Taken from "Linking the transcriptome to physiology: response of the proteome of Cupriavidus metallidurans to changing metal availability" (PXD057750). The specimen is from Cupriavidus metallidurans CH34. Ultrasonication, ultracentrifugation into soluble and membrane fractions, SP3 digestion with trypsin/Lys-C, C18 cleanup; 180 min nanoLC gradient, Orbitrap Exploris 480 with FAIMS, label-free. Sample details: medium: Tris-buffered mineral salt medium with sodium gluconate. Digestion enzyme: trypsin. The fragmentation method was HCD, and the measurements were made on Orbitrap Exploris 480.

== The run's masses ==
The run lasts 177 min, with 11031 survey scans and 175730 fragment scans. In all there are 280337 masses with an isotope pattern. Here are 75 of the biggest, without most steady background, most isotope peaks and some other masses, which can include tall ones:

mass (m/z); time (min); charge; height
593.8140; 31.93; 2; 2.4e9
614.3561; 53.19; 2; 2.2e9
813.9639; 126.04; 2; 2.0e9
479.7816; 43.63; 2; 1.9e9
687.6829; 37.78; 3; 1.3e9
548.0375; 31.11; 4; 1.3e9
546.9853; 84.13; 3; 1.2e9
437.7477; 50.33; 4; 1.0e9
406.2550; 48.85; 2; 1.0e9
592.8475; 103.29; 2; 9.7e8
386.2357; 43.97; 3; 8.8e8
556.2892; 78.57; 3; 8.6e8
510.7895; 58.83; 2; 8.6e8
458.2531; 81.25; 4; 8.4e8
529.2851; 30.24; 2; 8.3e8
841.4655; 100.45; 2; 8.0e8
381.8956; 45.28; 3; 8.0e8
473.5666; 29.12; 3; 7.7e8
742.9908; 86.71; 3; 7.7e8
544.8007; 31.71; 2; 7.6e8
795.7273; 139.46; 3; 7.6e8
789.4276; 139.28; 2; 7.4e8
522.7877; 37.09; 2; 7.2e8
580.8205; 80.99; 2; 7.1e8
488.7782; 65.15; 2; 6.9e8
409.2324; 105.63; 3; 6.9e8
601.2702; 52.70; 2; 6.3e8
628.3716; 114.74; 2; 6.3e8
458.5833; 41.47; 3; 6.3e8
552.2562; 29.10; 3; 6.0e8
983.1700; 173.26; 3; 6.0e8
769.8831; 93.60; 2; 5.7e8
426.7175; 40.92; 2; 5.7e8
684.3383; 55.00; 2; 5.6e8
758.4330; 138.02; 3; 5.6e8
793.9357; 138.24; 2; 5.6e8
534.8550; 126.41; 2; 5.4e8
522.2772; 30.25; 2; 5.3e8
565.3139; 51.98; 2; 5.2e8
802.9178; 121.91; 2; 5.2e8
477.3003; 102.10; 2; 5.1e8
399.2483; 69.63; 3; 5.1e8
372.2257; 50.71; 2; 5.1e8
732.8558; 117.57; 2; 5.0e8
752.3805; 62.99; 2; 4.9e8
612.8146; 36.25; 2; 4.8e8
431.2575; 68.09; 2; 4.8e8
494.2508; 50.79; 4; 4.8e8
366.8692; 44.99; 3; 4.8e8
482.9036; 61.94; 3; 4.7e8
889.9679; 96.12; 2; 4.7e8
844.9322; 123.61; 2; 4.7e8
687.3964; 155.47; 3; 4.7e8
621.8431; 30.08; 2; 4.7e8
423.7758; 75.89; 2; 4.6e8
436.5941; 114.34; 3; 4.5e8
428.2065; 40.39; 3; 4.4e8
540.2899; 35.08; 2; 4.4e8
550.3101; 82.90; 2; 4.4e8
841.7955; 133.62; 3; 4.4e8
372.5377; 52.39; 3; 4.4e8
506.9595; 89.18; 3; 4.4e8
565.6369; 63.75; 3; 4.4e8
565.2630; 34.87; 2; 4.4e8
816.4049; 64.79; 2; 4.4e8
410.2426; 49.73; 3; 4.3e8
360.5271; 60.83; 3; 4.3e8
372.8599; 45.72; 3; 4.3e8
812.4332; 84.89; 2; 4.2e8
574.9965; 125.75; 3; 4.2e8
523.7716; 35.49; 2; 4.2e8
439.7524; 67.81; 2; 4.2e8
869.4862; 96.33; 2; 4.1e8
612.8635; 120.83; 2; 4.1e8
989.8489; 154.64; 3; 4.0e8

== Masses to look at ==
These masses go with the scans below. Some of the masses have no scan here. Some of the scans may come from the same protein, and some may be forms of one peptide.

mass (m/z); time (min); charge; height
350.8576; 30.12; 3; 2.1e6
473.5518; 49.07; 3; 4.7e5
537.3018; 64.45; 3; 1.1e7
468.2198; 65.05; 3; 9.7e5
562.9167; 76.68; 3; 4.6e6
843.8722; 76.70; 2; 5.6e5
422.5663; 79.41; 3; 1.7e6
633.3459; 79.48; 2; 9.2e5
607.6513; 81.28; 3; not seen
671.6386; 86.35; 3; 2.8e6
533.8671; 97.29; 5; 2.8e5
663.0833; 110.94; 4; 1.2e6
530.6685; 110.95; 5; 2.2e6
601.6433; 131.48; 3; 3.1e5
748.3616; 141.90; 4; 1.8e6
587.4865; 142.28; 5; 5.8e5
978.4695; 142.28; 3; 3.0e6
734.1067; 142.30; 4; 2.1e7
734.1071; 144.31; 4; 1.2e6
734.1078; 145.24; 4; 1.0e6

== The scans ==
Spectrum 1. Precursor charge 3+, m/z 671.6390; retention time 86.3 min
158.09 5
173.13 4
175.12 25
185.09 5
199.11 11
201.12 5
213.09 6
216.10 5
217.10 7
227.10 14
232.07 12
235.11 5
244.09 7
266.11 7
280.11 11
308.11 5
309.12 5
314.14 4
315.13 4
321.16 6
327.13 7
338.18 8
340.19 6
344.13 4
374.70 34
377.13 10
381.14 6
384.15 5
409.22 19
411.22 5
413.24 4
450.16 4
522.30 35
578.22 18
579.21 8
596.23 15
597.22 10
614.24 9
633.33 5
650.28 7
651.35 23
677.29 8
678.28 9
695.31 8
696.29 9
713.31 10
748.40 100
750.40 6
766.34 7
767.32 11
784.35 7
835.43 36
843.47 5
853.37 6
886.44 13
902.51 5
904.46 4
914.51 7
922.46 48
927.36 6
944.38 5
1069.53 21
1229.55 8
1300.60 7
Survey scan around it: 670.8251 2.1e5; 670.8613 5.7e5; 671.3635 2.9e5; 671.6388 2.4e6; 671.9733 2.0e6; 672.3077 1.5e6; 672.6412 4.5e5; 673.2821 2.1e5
Assignments:
* 175.12 = y1
* 338.18 = y2
* 409.22 = y3
* 522.30 = y4
* 651.35 = y5
* 748.40 = y6
* 374.70 = y6++
* 835.43 = y7
* 922.46 = y8
* 1069.53 = y9
* 1229.55 = y10
* 1300.60 = y11
* 614.24 = b6
* 713.31 = b7
* 784.35 = b8
* 944.38 = b9
* 158.09 = y1-NH3
* 321.16 = y2-NH3
* 633.33 = y5-H2O
* 904.46 = y8-H2O
* 266.11 = b3-H2O
* 381.14 = b4-H2O
* 596.23 = b6-H2O
* 597.22 = b6-NH3
* 695.31 = b7-H2O
* 696.29 = b7-NH3
* 766.34 = b8-H2O
* 767.32 = b8-NH3
* 927.36 = b9-NH3
* 173.13 = internal TV-CO
* 185.09 = internal SP
* 199.11 = internal PE-CO
* 201.12 = internal TV
* 213.09 = internal PD
* 216.10 = internal NT
* 217.10 = internal FS-H2O
* 227.10 = internal PE
* 232.07 = internal AC[+57.0215]
* 235.11 = internal FS
* 280.11 = internal C[+57.0215]F-CO
* 308.11 = internal C[+57.0215]F
* 314.14 = internal SPE
* 327.13 = internal PDN
* 340.19 = internal PEL
* 384.15 = internal GPDN
* 411.22 = internal PELA
Peptide matches: {"EGPDNTVAC[+57.0215]FSSPELAYR": "confident"}
Protein: Dihydrofolate synthase/folylpolyglutamate synthase (folC, Q1LKI6)

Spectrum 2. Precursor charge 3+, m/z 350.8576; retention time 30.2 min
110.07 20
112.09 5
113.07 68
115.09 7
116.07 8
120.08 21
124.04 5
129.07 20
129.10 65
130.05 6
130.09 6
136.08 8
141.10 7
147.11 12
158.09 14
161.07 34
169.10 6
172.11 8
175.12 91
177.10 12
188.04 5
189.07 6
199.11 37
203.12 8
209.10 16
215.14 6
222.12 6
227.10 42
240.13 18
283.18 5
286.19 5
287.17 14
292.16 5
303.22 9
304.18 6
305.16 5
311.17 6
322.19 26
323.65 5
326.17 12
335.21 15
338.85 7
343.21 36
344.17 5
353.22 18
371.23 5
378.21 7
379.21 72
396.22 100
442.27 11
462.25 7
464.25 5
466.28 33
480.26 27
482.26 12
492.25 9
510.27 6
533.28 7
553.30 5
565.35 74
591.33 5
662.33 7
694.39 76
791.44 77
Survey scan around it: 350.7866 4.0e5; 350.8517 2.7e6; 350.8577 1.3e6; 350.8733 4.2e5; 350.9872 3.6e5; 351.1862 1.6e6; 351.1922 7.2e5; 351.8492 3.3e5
Assignments:
* 175.12 = y1
* 322.19 = y2
* 379.21 = y3
* 480.26 = y4
* 371.23 = b3
* 158.09 = y1-NH3
* 304.18 = y2-H2O
* 305.16 = y2-NH3
* 462.25 = y4-H2O
* 533.28 = y5-H2O
* 662.33 = y6-H2O
* 240.13 = b2-H2O
* 353.22 = b3-H2O
* 482.26 = b4-H2O
* 553.30 = b5-H2O
* 112.09 = immonium R-NH3
* 120.08 = immonium F
Peptide matches: {"EKLEATGFR": "confident"}
Protein: Dihydrofolate synthase/folylpolyglutamate synthase (folC, Q1LKI6)

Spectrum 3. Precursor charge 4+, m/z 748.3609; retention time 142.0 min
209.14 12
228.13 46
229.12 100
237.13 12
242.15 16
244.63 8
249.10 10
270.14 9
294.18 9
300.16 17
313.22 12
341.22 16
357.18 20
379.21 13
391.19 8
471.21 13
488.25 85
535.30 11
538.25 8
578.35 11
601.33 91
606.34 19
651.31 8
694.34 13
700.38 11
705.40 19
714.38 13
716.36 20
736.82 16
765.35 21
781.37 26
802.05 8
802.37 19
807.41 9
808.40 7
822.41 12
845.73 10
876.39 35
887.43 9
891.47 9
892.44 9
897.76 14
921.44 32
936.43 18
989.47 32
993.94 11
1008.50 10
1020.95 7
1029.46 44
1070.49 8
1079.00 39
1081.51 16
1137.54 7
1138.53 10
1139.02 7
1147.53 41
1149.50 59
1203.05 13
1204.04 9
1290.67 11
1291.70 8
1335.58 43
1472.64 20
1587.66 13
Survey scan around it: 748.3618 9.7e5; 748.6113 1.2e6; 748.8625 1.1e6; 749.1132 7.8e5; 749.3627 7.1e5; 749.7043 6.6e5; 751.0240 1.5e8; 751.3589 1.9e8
Assignments:
* 391.19 = y3
* 488.25 = y4
* 244.63 = y4++
* 601.33 = y5
* 716.36 = y6
* 876.39 = y7
* 989.47 = y8
* 1149.50 = y9
* 1335.58 = y10
* 1472.64 = y11
* 736.82 = y11++
* 1587.66 = y12
* 936.43 = y14++
* 993.94 = y15++
* 1029.46 = y16++
* 1079.00 = y17++
* 1147.53 = y18++
* 765.35 = y18+++
* 845.73 = y20+++
* 897.76 = y22+++
* 921.44 = y23+++
* 229.12 = b2
* 300.16 = b3
* 357.18 = b4
* 471.21 = y4-NH3
* 1020.95 = y16-NH3++
* 1070.49 = y17-NH3++
* 1139.02 = y18-NH3++
* 1203.05 = y19-NH3++
* 209.14 = internal HV-CO
* 228.13 = internal AGV
* 237.13 = internal HV
* 242.15 = internal LQ
* 341.22 = internal VLQ
* 379.21 = internal LQH
Peptide matches: {"DIAGVLQHVADK[+57.0215]VDHWC[+57.0215]LC[+57.0215]DLPTDR": "leaning"}
Protein: Dihydrofolate synthase/folylpolyglutamate synthase (folC, Q1LKI6), if the peptide is right

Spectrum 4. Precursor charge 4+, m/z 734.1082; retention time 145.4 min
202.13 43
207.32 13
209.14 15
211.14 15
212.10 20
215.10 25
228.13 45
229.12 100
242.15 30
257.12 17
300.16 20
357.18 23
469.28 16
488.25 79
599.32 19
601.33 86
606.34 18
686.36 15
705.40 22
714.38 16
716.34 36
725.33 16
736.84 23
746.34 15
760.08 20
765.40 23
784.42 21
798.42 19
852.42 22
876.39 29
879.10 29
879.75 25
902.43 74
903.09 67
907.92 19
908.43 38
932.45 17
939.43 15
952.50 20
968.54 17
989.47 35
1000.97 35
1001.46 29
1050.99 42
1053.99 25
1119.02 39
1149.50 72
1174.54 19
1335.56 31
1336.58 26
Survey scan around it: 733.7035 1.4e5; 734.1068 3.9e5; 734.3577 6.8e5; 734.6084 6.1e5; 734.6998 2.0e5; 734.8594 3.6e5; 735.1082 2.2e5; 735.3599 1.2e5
Assignments:
* 488.25 = y4
* 601.33 = y5
* 876.39 = y7
* 989.47 = y8
* 1149.50 = y9
* 1335.56 = y10
* 907.92 = y14++
* 1119.02 = y18++
* 746.34 = y18+++
* 902.43 = y23+++
* 229.12 = b2
* 300.16 = b3
* 357.18 = b4
* 1174.54 = y19-NH3++
* 211.14 = internal LP
* 215.10 = internal VD
* 228.13 = internal AGV
* 242.15 = internal LQ
* 908.43 = y14++ 13C
Peptide matches: {"DIAGVLQHVADKVDHWC[+57.0215]LC[+57.0215]DLPTDR": "confident"}
Protein: Dihydrofolate synthase/folylpolyglutamate synthase (folC, Q1LKI6)

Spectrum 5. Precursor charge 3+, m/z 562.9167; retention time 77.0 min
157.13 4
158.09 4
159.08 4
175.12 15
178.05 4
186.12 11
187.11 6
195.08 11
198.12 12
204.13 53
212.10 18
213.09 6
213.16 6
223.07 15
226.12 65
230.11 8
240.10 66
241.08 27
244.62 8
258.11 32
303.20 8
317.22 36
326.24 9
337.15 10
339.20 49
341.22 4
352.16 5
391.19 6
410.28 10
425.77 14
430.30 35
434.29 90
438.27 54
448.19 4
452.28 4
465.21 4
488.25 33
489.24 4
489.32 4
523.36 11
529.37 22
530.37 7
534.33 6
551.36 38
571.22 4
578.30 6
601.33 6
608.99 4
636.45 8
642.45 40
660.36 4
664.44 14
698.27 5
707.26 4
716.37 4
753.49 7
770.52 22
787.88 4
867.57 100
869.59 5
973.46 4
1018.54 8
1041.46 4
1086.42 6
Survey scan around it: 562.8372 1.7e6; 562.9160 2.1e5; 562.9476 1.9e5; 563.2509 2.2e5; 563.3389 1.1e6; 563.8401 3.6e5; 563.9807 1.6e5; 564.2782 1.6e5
Assignments:
* 175.12 = y1
* 391.19 = y3
* 488.25 = y4
* 244.62 = y4++
* 601.33 = y5
* 716.37 = y6
* 352.16 = b3
* 698.27 = b5
* 1086.42 = b8
* 158.09 = y1-NH3
* 187.11 = a2
Peptide matches: {"VDHWC[+57.0215]LC[+57.0215]DLPTDR": "fairly confident"}
Protein: Dihydrofolate synthase/folylpolyglutamate synthase (folC, Q1LKI6)
Likely interfering peptide: EQPQLVILGK, charge 2, m/z 562.84; its peaks: y2 204.13, b2 258.11, y3 317.22, y4 430.30, y5 529.37, y6 642.45, y7 770.52, y8 867.57

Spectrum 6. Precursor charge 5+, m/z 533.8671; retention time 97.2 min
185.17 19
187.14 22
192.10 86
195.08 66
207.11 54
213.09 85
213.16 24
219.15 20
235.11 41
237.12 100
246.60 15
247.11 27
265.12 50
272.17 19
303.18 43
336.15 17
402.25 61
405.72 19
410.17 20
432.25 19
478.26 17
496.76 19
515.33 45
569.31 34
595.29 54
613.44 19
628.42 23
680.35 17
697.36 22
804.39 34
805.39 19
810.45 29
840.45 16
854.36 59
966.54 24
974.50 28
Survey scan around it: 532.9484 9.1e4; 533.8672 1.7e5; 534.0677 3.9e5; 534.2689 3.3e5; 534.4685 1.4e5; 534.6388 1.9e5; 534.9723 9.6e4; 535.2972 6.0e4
Assignments:
* 432.25 = y4
* 569.31 = y5
* 697.36 = y6
* 810.45 = y7
* 405.72 = y7++
* 966.54 = y9
* 265.12 = b2
* 247.11 = b2-H2O
* 410.17 = b3-H2O
* 237.12 = a2
* 336.15 = internal TYA
Peptide matches: {"YTYAVFGAM[+15.9949]HDKDIAGVLQHVADK": "fairly confident"}
Protein: Dihydrofolate synthase/folylpolyglutamate synthase (folC, Q1LKI6)

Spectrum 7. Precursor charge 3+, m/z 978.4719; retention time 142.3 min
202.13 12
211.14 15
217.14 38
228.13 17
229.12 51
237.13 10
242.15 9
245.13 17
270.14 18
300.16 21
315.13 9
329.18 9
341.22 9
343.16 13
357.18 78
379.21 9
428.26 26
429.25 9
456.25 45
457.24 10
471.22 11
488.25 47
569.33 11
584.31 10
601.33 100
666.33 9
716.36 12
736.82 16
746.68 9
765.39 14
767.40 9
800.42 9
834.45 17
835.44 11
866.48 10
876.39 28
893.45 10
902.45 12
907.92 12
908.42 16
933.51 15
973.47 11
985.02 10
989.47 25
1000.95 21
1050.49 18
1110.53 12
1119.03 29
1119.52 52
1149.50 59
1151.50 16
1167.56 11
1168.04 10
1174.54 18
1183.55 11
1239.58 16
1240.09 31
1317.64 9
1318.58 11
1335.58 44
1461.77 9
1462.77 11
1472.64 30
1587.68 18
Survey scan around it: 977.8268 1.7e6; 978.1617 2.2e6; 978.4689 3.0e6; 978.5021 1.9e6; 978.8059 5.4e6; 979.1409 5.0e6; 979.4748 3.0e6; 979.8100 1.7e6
The same neutral mass as scan 4, in a different charge state, but 3 min earlier. The peaks in common include that scan's y4, y5, y7, y8, y9, y10, y14++ and y18++.
Assignments:
* 488.25 = y4
* 601.33 = y5
* 716.36 = y6
* 876.39 = y7
* 989.47 = y8
* 1149.50 = y9
* 1335.58 = y10
* 1472.64 = y11
* 736.82 = y11++
* 1587.68 = y12
* 907.92 = y14++
* 1000.95 = y16++
* 1050.49 = y17++
* 1119.03 = y18++
* 1239.58 = y20++
* 1317.64 = y22++
* 229.12 = b2
* 300.16 = b3
* 357.18 = b4
* 456.25 = b5
* 569.33 = b6
* 834.45 = b8
* 933.51 = b9
* 1461.77 = b14
* 471.22 = y4-NH3
* 584.31 = y5-NH3
* 1174.54 = y19-NH3++
* 329.18 = a4
* 211.14 = internal LP
* 228.13 = internal AGV
* 237.13 = internal HV
* 242.15 = internal LQ
* 341.22 = internal VLQ
* 379.21 = internal LQH
* 908.42 = y14++ 13C
* 1119.52 = y18++ 13C
* 1240.09 = y20++ 13C
* 1462.77 = b14 13C
Peptide matches: {"DIAGVLQHVADKVDHWC[+57.0215]LC[+57.0215]DLPTDR": "confident"}
Protein: Dihydrofolate synthase/folylpolyglutamate synthase (folC, Q1LKI6)

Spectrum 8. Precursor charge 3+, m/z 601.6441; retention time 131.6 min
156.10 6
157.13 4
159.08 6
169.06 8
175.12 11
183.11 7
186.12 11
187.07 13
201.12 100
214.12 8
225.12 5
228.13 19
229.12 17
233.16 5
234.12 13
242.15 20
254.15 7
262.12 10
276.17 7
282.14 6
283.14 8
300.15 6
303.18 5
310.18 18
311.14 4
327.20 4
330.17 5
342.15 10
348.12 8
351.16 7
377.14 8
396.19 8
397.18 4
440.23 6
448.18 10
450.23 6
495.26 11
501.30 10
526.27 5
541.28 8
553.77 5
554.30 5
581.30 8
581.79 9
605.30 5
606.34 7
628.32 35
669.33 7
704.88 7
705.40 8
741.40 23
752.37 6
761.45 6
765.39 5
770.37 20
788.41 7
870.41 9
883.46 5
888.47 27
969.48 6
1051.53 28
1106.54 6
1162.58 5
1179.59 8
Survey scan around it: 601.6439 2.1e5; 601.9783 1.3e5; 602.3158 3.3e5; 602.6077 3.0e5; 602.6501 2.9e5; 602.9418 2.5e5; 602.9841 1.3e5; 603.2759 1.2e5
Relative to scan 7, the neutral mass is about 1130.48 Da lighter. Recurring here: that scan's b2 and b3. Moved by the same mass, divided by the ion's charge: scan 7's y11 to 342.15 (y2 here), y18++ to 553.77 (y9++ here).
Assignments:
* 342.15 = y2
* 870.41 = y7
* 969.48 = y8
* 1106.54 = y9
* 553.77 = y9++
* 752.37 = y13++
* 229.12 = b2
* 300.15 = b3
* 282.14 = b3-H2O
* 201.12 = a2
* 228.13 = internal AGV
* 242.15 = internal IAG
Peptide matches: {"DIAGVLQHVADKVDHW": "fairly confident"}
Protein: Dihydrofolate synthase/folylpolyglutamate synthase (folC, Q1LKI6)

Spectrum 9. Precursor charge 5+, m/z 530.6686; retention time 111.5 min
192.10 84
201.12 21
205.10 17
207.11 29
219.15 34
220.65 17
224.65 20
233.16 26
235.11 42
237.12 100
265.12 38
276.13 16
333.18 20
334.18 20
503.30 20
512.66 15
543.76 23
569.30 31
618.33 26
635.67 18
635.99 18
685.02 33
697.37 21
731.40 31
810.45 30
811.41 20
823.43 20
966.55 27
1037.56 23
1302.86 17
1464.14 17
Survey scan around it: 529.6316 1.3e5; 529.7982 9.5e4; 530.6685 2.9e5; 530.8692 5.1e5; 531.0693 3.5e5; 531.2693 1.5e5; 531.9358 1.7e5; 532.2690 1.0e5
Relative to scan 6, the neutral mass is about 15.99 Da lighter. Shared peaks include that scan's b2, y5, y6, y7 and y9.
Assignments:
* 333.18 = y3
* 569.30 = y5
* 697.37 = y6
* 810.45 = y7
* 966.55 = y9
* 1037.56 = y10
* 823.43 = y15++
* 635.67 = y18+++
* 265.12 = b2
* 237.12 = a2
* 276.13 = internal FGA
* 334.18 = internal YAV
Peptide matches: {"YTYAVFGAMHDKDIAGVLQHVADK": "fairly confident"}
Protein: Dihydrofolate synthase/folylpolyglutamate synthase (folC, Q1LKI6)

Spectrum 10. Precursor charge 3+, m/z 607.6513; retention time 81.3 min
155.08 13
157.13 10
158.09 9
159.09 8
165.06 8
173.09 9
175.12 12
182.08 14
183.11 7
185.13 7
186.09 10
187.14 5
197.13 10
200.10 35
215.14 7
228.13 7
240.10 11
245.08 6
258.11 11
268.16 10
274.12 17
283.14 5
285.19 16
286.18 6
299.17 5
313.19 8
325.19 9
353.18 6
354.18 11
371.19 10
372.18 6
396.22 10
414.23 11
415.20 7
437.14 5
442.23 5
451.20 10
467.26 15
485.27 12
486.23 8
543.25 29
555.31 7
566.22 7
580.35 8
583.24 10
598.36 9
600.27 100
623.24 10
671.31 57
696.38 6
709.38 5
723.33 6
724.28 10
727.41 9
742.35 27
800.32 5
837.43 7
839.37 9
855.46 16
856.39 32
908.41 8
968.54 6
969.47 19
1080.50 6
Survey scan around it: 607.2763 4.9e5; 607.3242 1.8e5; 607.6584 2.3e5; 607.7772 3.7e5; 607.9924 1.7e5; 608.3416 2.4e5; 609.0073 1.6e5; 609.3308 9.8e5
Assignments: none
Peptide matches: none found

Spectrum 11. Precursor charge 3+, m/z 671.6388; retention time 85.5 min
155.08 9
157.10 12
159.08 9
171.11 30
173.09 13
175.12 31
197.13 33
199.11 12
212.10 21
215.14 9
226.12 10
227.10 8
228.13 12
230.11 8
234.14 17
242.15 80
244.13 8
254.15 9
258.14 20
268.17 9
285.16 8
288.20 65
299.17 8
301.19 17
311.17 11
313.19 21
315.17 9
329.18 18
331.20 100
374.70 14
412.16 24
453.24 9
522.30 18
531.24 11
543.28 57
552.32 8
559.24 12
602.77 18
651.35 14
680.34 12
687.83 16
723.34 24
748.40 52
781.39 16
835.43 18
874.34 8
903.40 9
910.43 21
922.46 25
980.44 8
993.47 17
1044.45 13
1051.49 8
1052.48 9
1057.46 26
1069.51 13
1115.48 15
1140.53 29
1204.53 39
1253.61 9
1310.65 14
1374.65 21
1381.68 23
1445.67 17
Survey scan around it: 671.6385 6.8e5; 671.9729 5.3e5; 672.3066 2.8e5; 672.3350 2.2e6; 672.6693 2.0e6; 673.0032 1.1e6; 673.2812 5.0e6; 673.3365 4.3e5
The same precursor as scan 1. Shared peaks include scan 1's y1, y4, y5, y6, y6++, y7, y8 and y9.
Assignments:
* 175.12 = y1
* 522.30 = y4
* 651.35 = y5
* 748.40 = y6
* 374.70 = y6++
* 835.43 = y7
* 922.46 = y8
* 1069.51 = y9
* 1381.68 = y12-H2O
* 159.08 = a2
Peptide matches: {"EGPDNTVAC[+57.0215]FSSPELAYR": "fairly confident"}
Protein: Dihydrofolate synthase/folylpolyglutamate synthase (folC, Q1LKI6)

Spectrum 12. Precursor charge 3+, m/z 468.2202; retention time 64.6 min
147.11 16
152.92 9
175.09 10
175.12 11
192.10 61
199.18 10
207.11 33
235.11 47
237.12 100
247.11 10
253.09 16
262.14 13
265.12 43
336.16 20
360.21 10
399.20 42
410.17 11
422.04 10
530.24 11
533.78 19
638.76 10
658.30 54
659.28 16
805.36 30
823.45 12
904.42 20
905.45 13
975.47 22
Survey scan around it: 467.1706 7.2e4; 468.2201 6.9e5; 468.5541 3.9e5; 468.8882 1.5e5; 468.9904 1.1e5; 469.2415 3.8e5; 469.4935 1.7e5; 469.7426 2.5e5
Assignments:
* 147.11 = y1
* 262.14 = y2
* 399.20 = y3
* 530.24 = y4
* 658.30 = y6
* 805.36 = y7
* 904.42 = y8
* 975.47 = y9
* 265.12 = b2
* 247.11 = b2-H2O
* 410.17 = b3-H2O
* 237.12 = a2
* 207.11 = internal YA-CO
* 235.11 = internal YA
* 253.09 = internal HD
* 336.16 = internal TYA
Peptide matches: {"YTYAVFGAMHDK": "confident"}
Protein: Dihydrofolate synthase/folylpolyglutamate synthase (folC, Q1LKI6)

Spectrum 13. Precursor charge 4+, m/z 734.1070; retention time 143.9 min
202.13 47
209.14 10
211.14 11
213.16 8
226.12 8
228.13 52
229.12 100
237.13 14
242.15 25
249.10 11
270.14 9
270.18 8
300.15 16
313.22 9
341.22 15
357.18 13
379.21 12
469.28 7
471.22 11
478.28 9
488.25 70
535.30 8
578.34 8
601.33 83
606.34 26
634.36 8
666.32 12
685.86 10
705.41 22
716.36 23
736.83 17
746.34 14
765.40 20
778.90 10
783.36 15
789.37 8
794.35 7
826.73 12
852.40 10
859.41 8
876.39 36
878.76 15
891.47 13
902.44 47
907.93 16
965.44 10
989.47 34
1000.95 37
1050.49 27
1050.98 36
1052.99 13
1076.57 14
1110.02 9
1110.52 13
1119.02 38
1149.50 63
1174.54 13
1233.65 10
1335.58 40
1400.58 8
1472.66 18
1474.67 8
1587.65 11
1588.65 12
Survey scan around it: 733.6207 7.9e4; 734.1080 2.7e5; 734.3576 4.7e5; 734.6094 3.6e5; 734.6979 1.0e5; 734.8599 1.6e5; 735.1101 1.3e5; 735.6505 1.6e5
The same precursor as scan 4, but 2 min earlier. The peaks in common include scan 4's y7, y8, y9, y10, y14++, y18++, y18+++ and y23+++.
Assignments:
* 488.25 = y4
* 601.33 = y5
* 716.36 = y6
* 876.39 = y7
* 989.47 = y8
* 1149.50 = y9
* 1335.58 = y10
* 1472.66 = y11
* 736.83 = y11++
* 1587.65 = y12
* 907.93 = y14++
* 965.44 = y15++
* 1000.95 = y16++
* 1050.49 = y17++
* 1119.02 = y18++
* 746.34 = y18+++
* 826.73 = y20+++
* 878.76 = y22+++
* 902.44 = y23+++
* 229.12 = b2
* 300.15 = b3
* 357.18 = b4
* 471.22 = y4-NH3
* 1110.02 = y18-H2O++
* 1110.52 = y18-NH3++
* 1174.54 = y19-NH3++
* 209.14 = internal HV-CO
* 211.14 = internal LP
* 213.16 = internal VL
* 228.13 = internal AGV
* 237.13 = internal HV
* 242.15 = internal LQ
* 270.18 = internal GVL
* 341.22 = internal VLQ
* 379.21 = internal LQH
* 478.28 = internal VLQH
* 1588.65 = y12 13C
Peptide matches: {"DIAGVLQHVADKVDHWC[+57.0215]LC[+57.0215]DLPTDR": "confident"}
Protein: Dihydrofolate synthase/folylpolyglutamate synthase (folC, Q1LKI6)

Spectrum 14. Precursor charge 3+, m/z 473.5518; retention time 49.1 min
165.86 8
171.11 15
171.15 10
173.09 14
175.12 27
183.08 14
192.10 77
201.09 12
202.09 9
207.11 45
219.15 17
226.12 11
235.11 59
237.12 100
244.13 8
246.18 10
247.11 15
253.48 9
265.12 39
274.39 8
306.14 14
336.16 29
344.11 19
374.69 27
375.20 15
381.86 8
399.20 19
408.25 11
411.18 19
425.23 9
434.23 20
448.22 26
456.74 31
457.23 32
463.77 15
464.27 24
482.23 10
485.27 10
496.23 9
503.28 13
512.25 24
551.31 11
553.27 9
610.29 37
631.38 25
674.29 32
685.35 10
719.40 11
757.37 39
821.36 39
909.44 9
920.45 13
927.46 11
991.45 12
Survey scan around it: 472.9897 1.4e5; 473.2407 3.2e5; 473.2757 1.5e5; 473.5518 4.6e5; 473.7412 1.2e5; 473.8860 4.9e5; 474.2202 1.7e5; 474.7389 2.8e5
Relative to scan 12, the neutral mass is about 15.99 Da heavier. The peaks in common include scan 12's b2 and y3. Moved by the same mass: scan 12's y6 to 674.29, y7 to 821.36, y9 to 991.45.
Assignments:
* 399.20 = y3
* 674.29 = y6
* 821.36 = y7
* 411.18 = y7++
* 920.45 = y8
* 991.45 = y9
* 496.23 = y9++
* 265.12 = b2
* 244.13 = y2-H2O
* 482.23 = y4-CH4SO
* 553.27 = y5-CH4SO
* 610.29 = y6-CH4SO
* 757.37 = y7-CH4SO
* 927.46 = y9-CH4SO
* 247.11 = b2-H2O
* 237.12 = a2
Peptide matches: {"YTYAVFGAM[+15.9949]HDK": "confident"}
Protein: Dihydrofolate synthase/folylpolyglutamate synthase (folC, Q1LKI6)

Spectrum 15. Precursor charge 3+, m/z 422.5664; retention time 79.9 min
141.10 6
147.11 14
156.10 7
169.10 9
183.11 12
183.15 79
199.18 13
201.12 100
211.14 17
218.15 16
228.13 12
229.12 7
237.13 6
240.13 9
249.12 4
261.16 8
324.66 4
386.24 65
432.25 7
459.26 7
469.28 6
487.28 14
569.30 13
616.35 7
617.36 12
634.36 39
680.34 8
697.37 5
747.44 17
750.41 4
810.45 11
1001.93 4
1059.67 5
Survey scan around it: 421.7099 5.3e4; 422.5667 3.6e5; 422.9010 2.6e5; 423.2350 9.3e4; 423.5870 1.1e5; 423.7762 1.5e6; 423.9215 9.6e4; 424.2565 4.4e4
Against scan 8, this peptide measures about 537.23 Da lighter. Recurring here: scan 8's b2. Shifted by that mass: that scan's y8 to 432.25 (y4 here), y9 to 569.30 (y5 here).
Assignments:
* 147.11 = y1
* 432.25 = y4
* 569.30 = y5
* 697.37 = y6
* 810.45 = y7
* 229.12 = b2
* 680.34 = y6-NH3
* 201.12 = a2
* 228.13 = internal AGV
Peptide matches: {"DIAGVLQHVADK": "confident"}
Protein: Dihydrofolate synthase/folylpolyglutamate synthase (folC, Q1LKI6)

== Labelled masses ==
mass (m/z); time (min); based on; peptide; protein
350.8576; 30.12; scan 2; EKLEATGFR; folC
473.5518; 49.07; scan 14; YTYAVFGAM[+15.9949]HDK; folC
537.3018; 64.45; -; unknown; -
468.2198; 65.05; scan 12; YTYAVFGAMHDK; folC
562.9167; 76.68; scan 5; VDHWC[+57.0215]LC[+57.0215]DLPTDR; folC
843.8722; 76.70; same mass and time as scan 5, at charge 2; VDHWC[+57.0215]LC[+57.0215]DLPTDR; folC
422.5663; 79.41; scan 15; DIAGVLQHVADK; folC
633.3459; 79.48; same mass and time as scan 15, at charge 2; DIAGVLQHVADK; folC
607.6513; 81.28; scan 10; unknown; -
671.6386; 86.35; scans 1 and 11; EGPDNTVAC[+57.0215]FSSPELAYR; folC
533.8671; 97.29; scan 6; YTYAVFGAM[+15.9949]HDKDIAGVLQHVADK; folC
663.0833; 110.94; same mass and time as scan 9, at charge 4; YTYAVFGAMHDKDIAGVLQHVADK; folC
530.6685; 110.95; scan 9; YTYAVFGAMHDKDIAGVLQHVADK; folC
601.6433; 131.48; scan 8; DIAGVLQHVADKVDHW; folC
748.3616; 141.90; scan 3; DIAGVLQHVADK[+57.0215]VDHWC[+57.0215]LC[+57.0215]DLPTDR (uncertain); folC, if the peptide is right
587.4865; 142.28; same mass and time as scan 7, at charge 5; DIAGVLQHVADKVDHWC[+57.0215]LC[+57.0215]DLPTDR; folC
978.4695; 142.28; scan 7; DIAGVLQHVADKVDHWC[+57.0215]LC[+57.0215]DLPTDR; folC
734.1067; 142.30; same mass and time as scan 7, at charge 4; DIAGVLQHVADKVDHWC[+57.0215]LC[+57.0215]DLPTDR; folC
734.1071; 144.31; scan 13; DIAGVLQHVADKVDHWC[+57.0215]LC[+57.0215]DLPTDR; folC
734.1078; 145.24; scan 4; DIAGVLQHVADKVDHWC[+57.0215]LC[+57.0215]DLPTDR; folC

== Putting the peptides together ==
- Scans 1, 2, 4, 5, 6, 7, 8, 9, 11, 12, 13, 14 and 15: 8 peptides of Dihydrofolate synthase/folylpolyglutamate synthase (folC, Q1LKI6). These scans cover residues 332-368 and 377-403 of its 436 residues. Scan 3 may belong here too.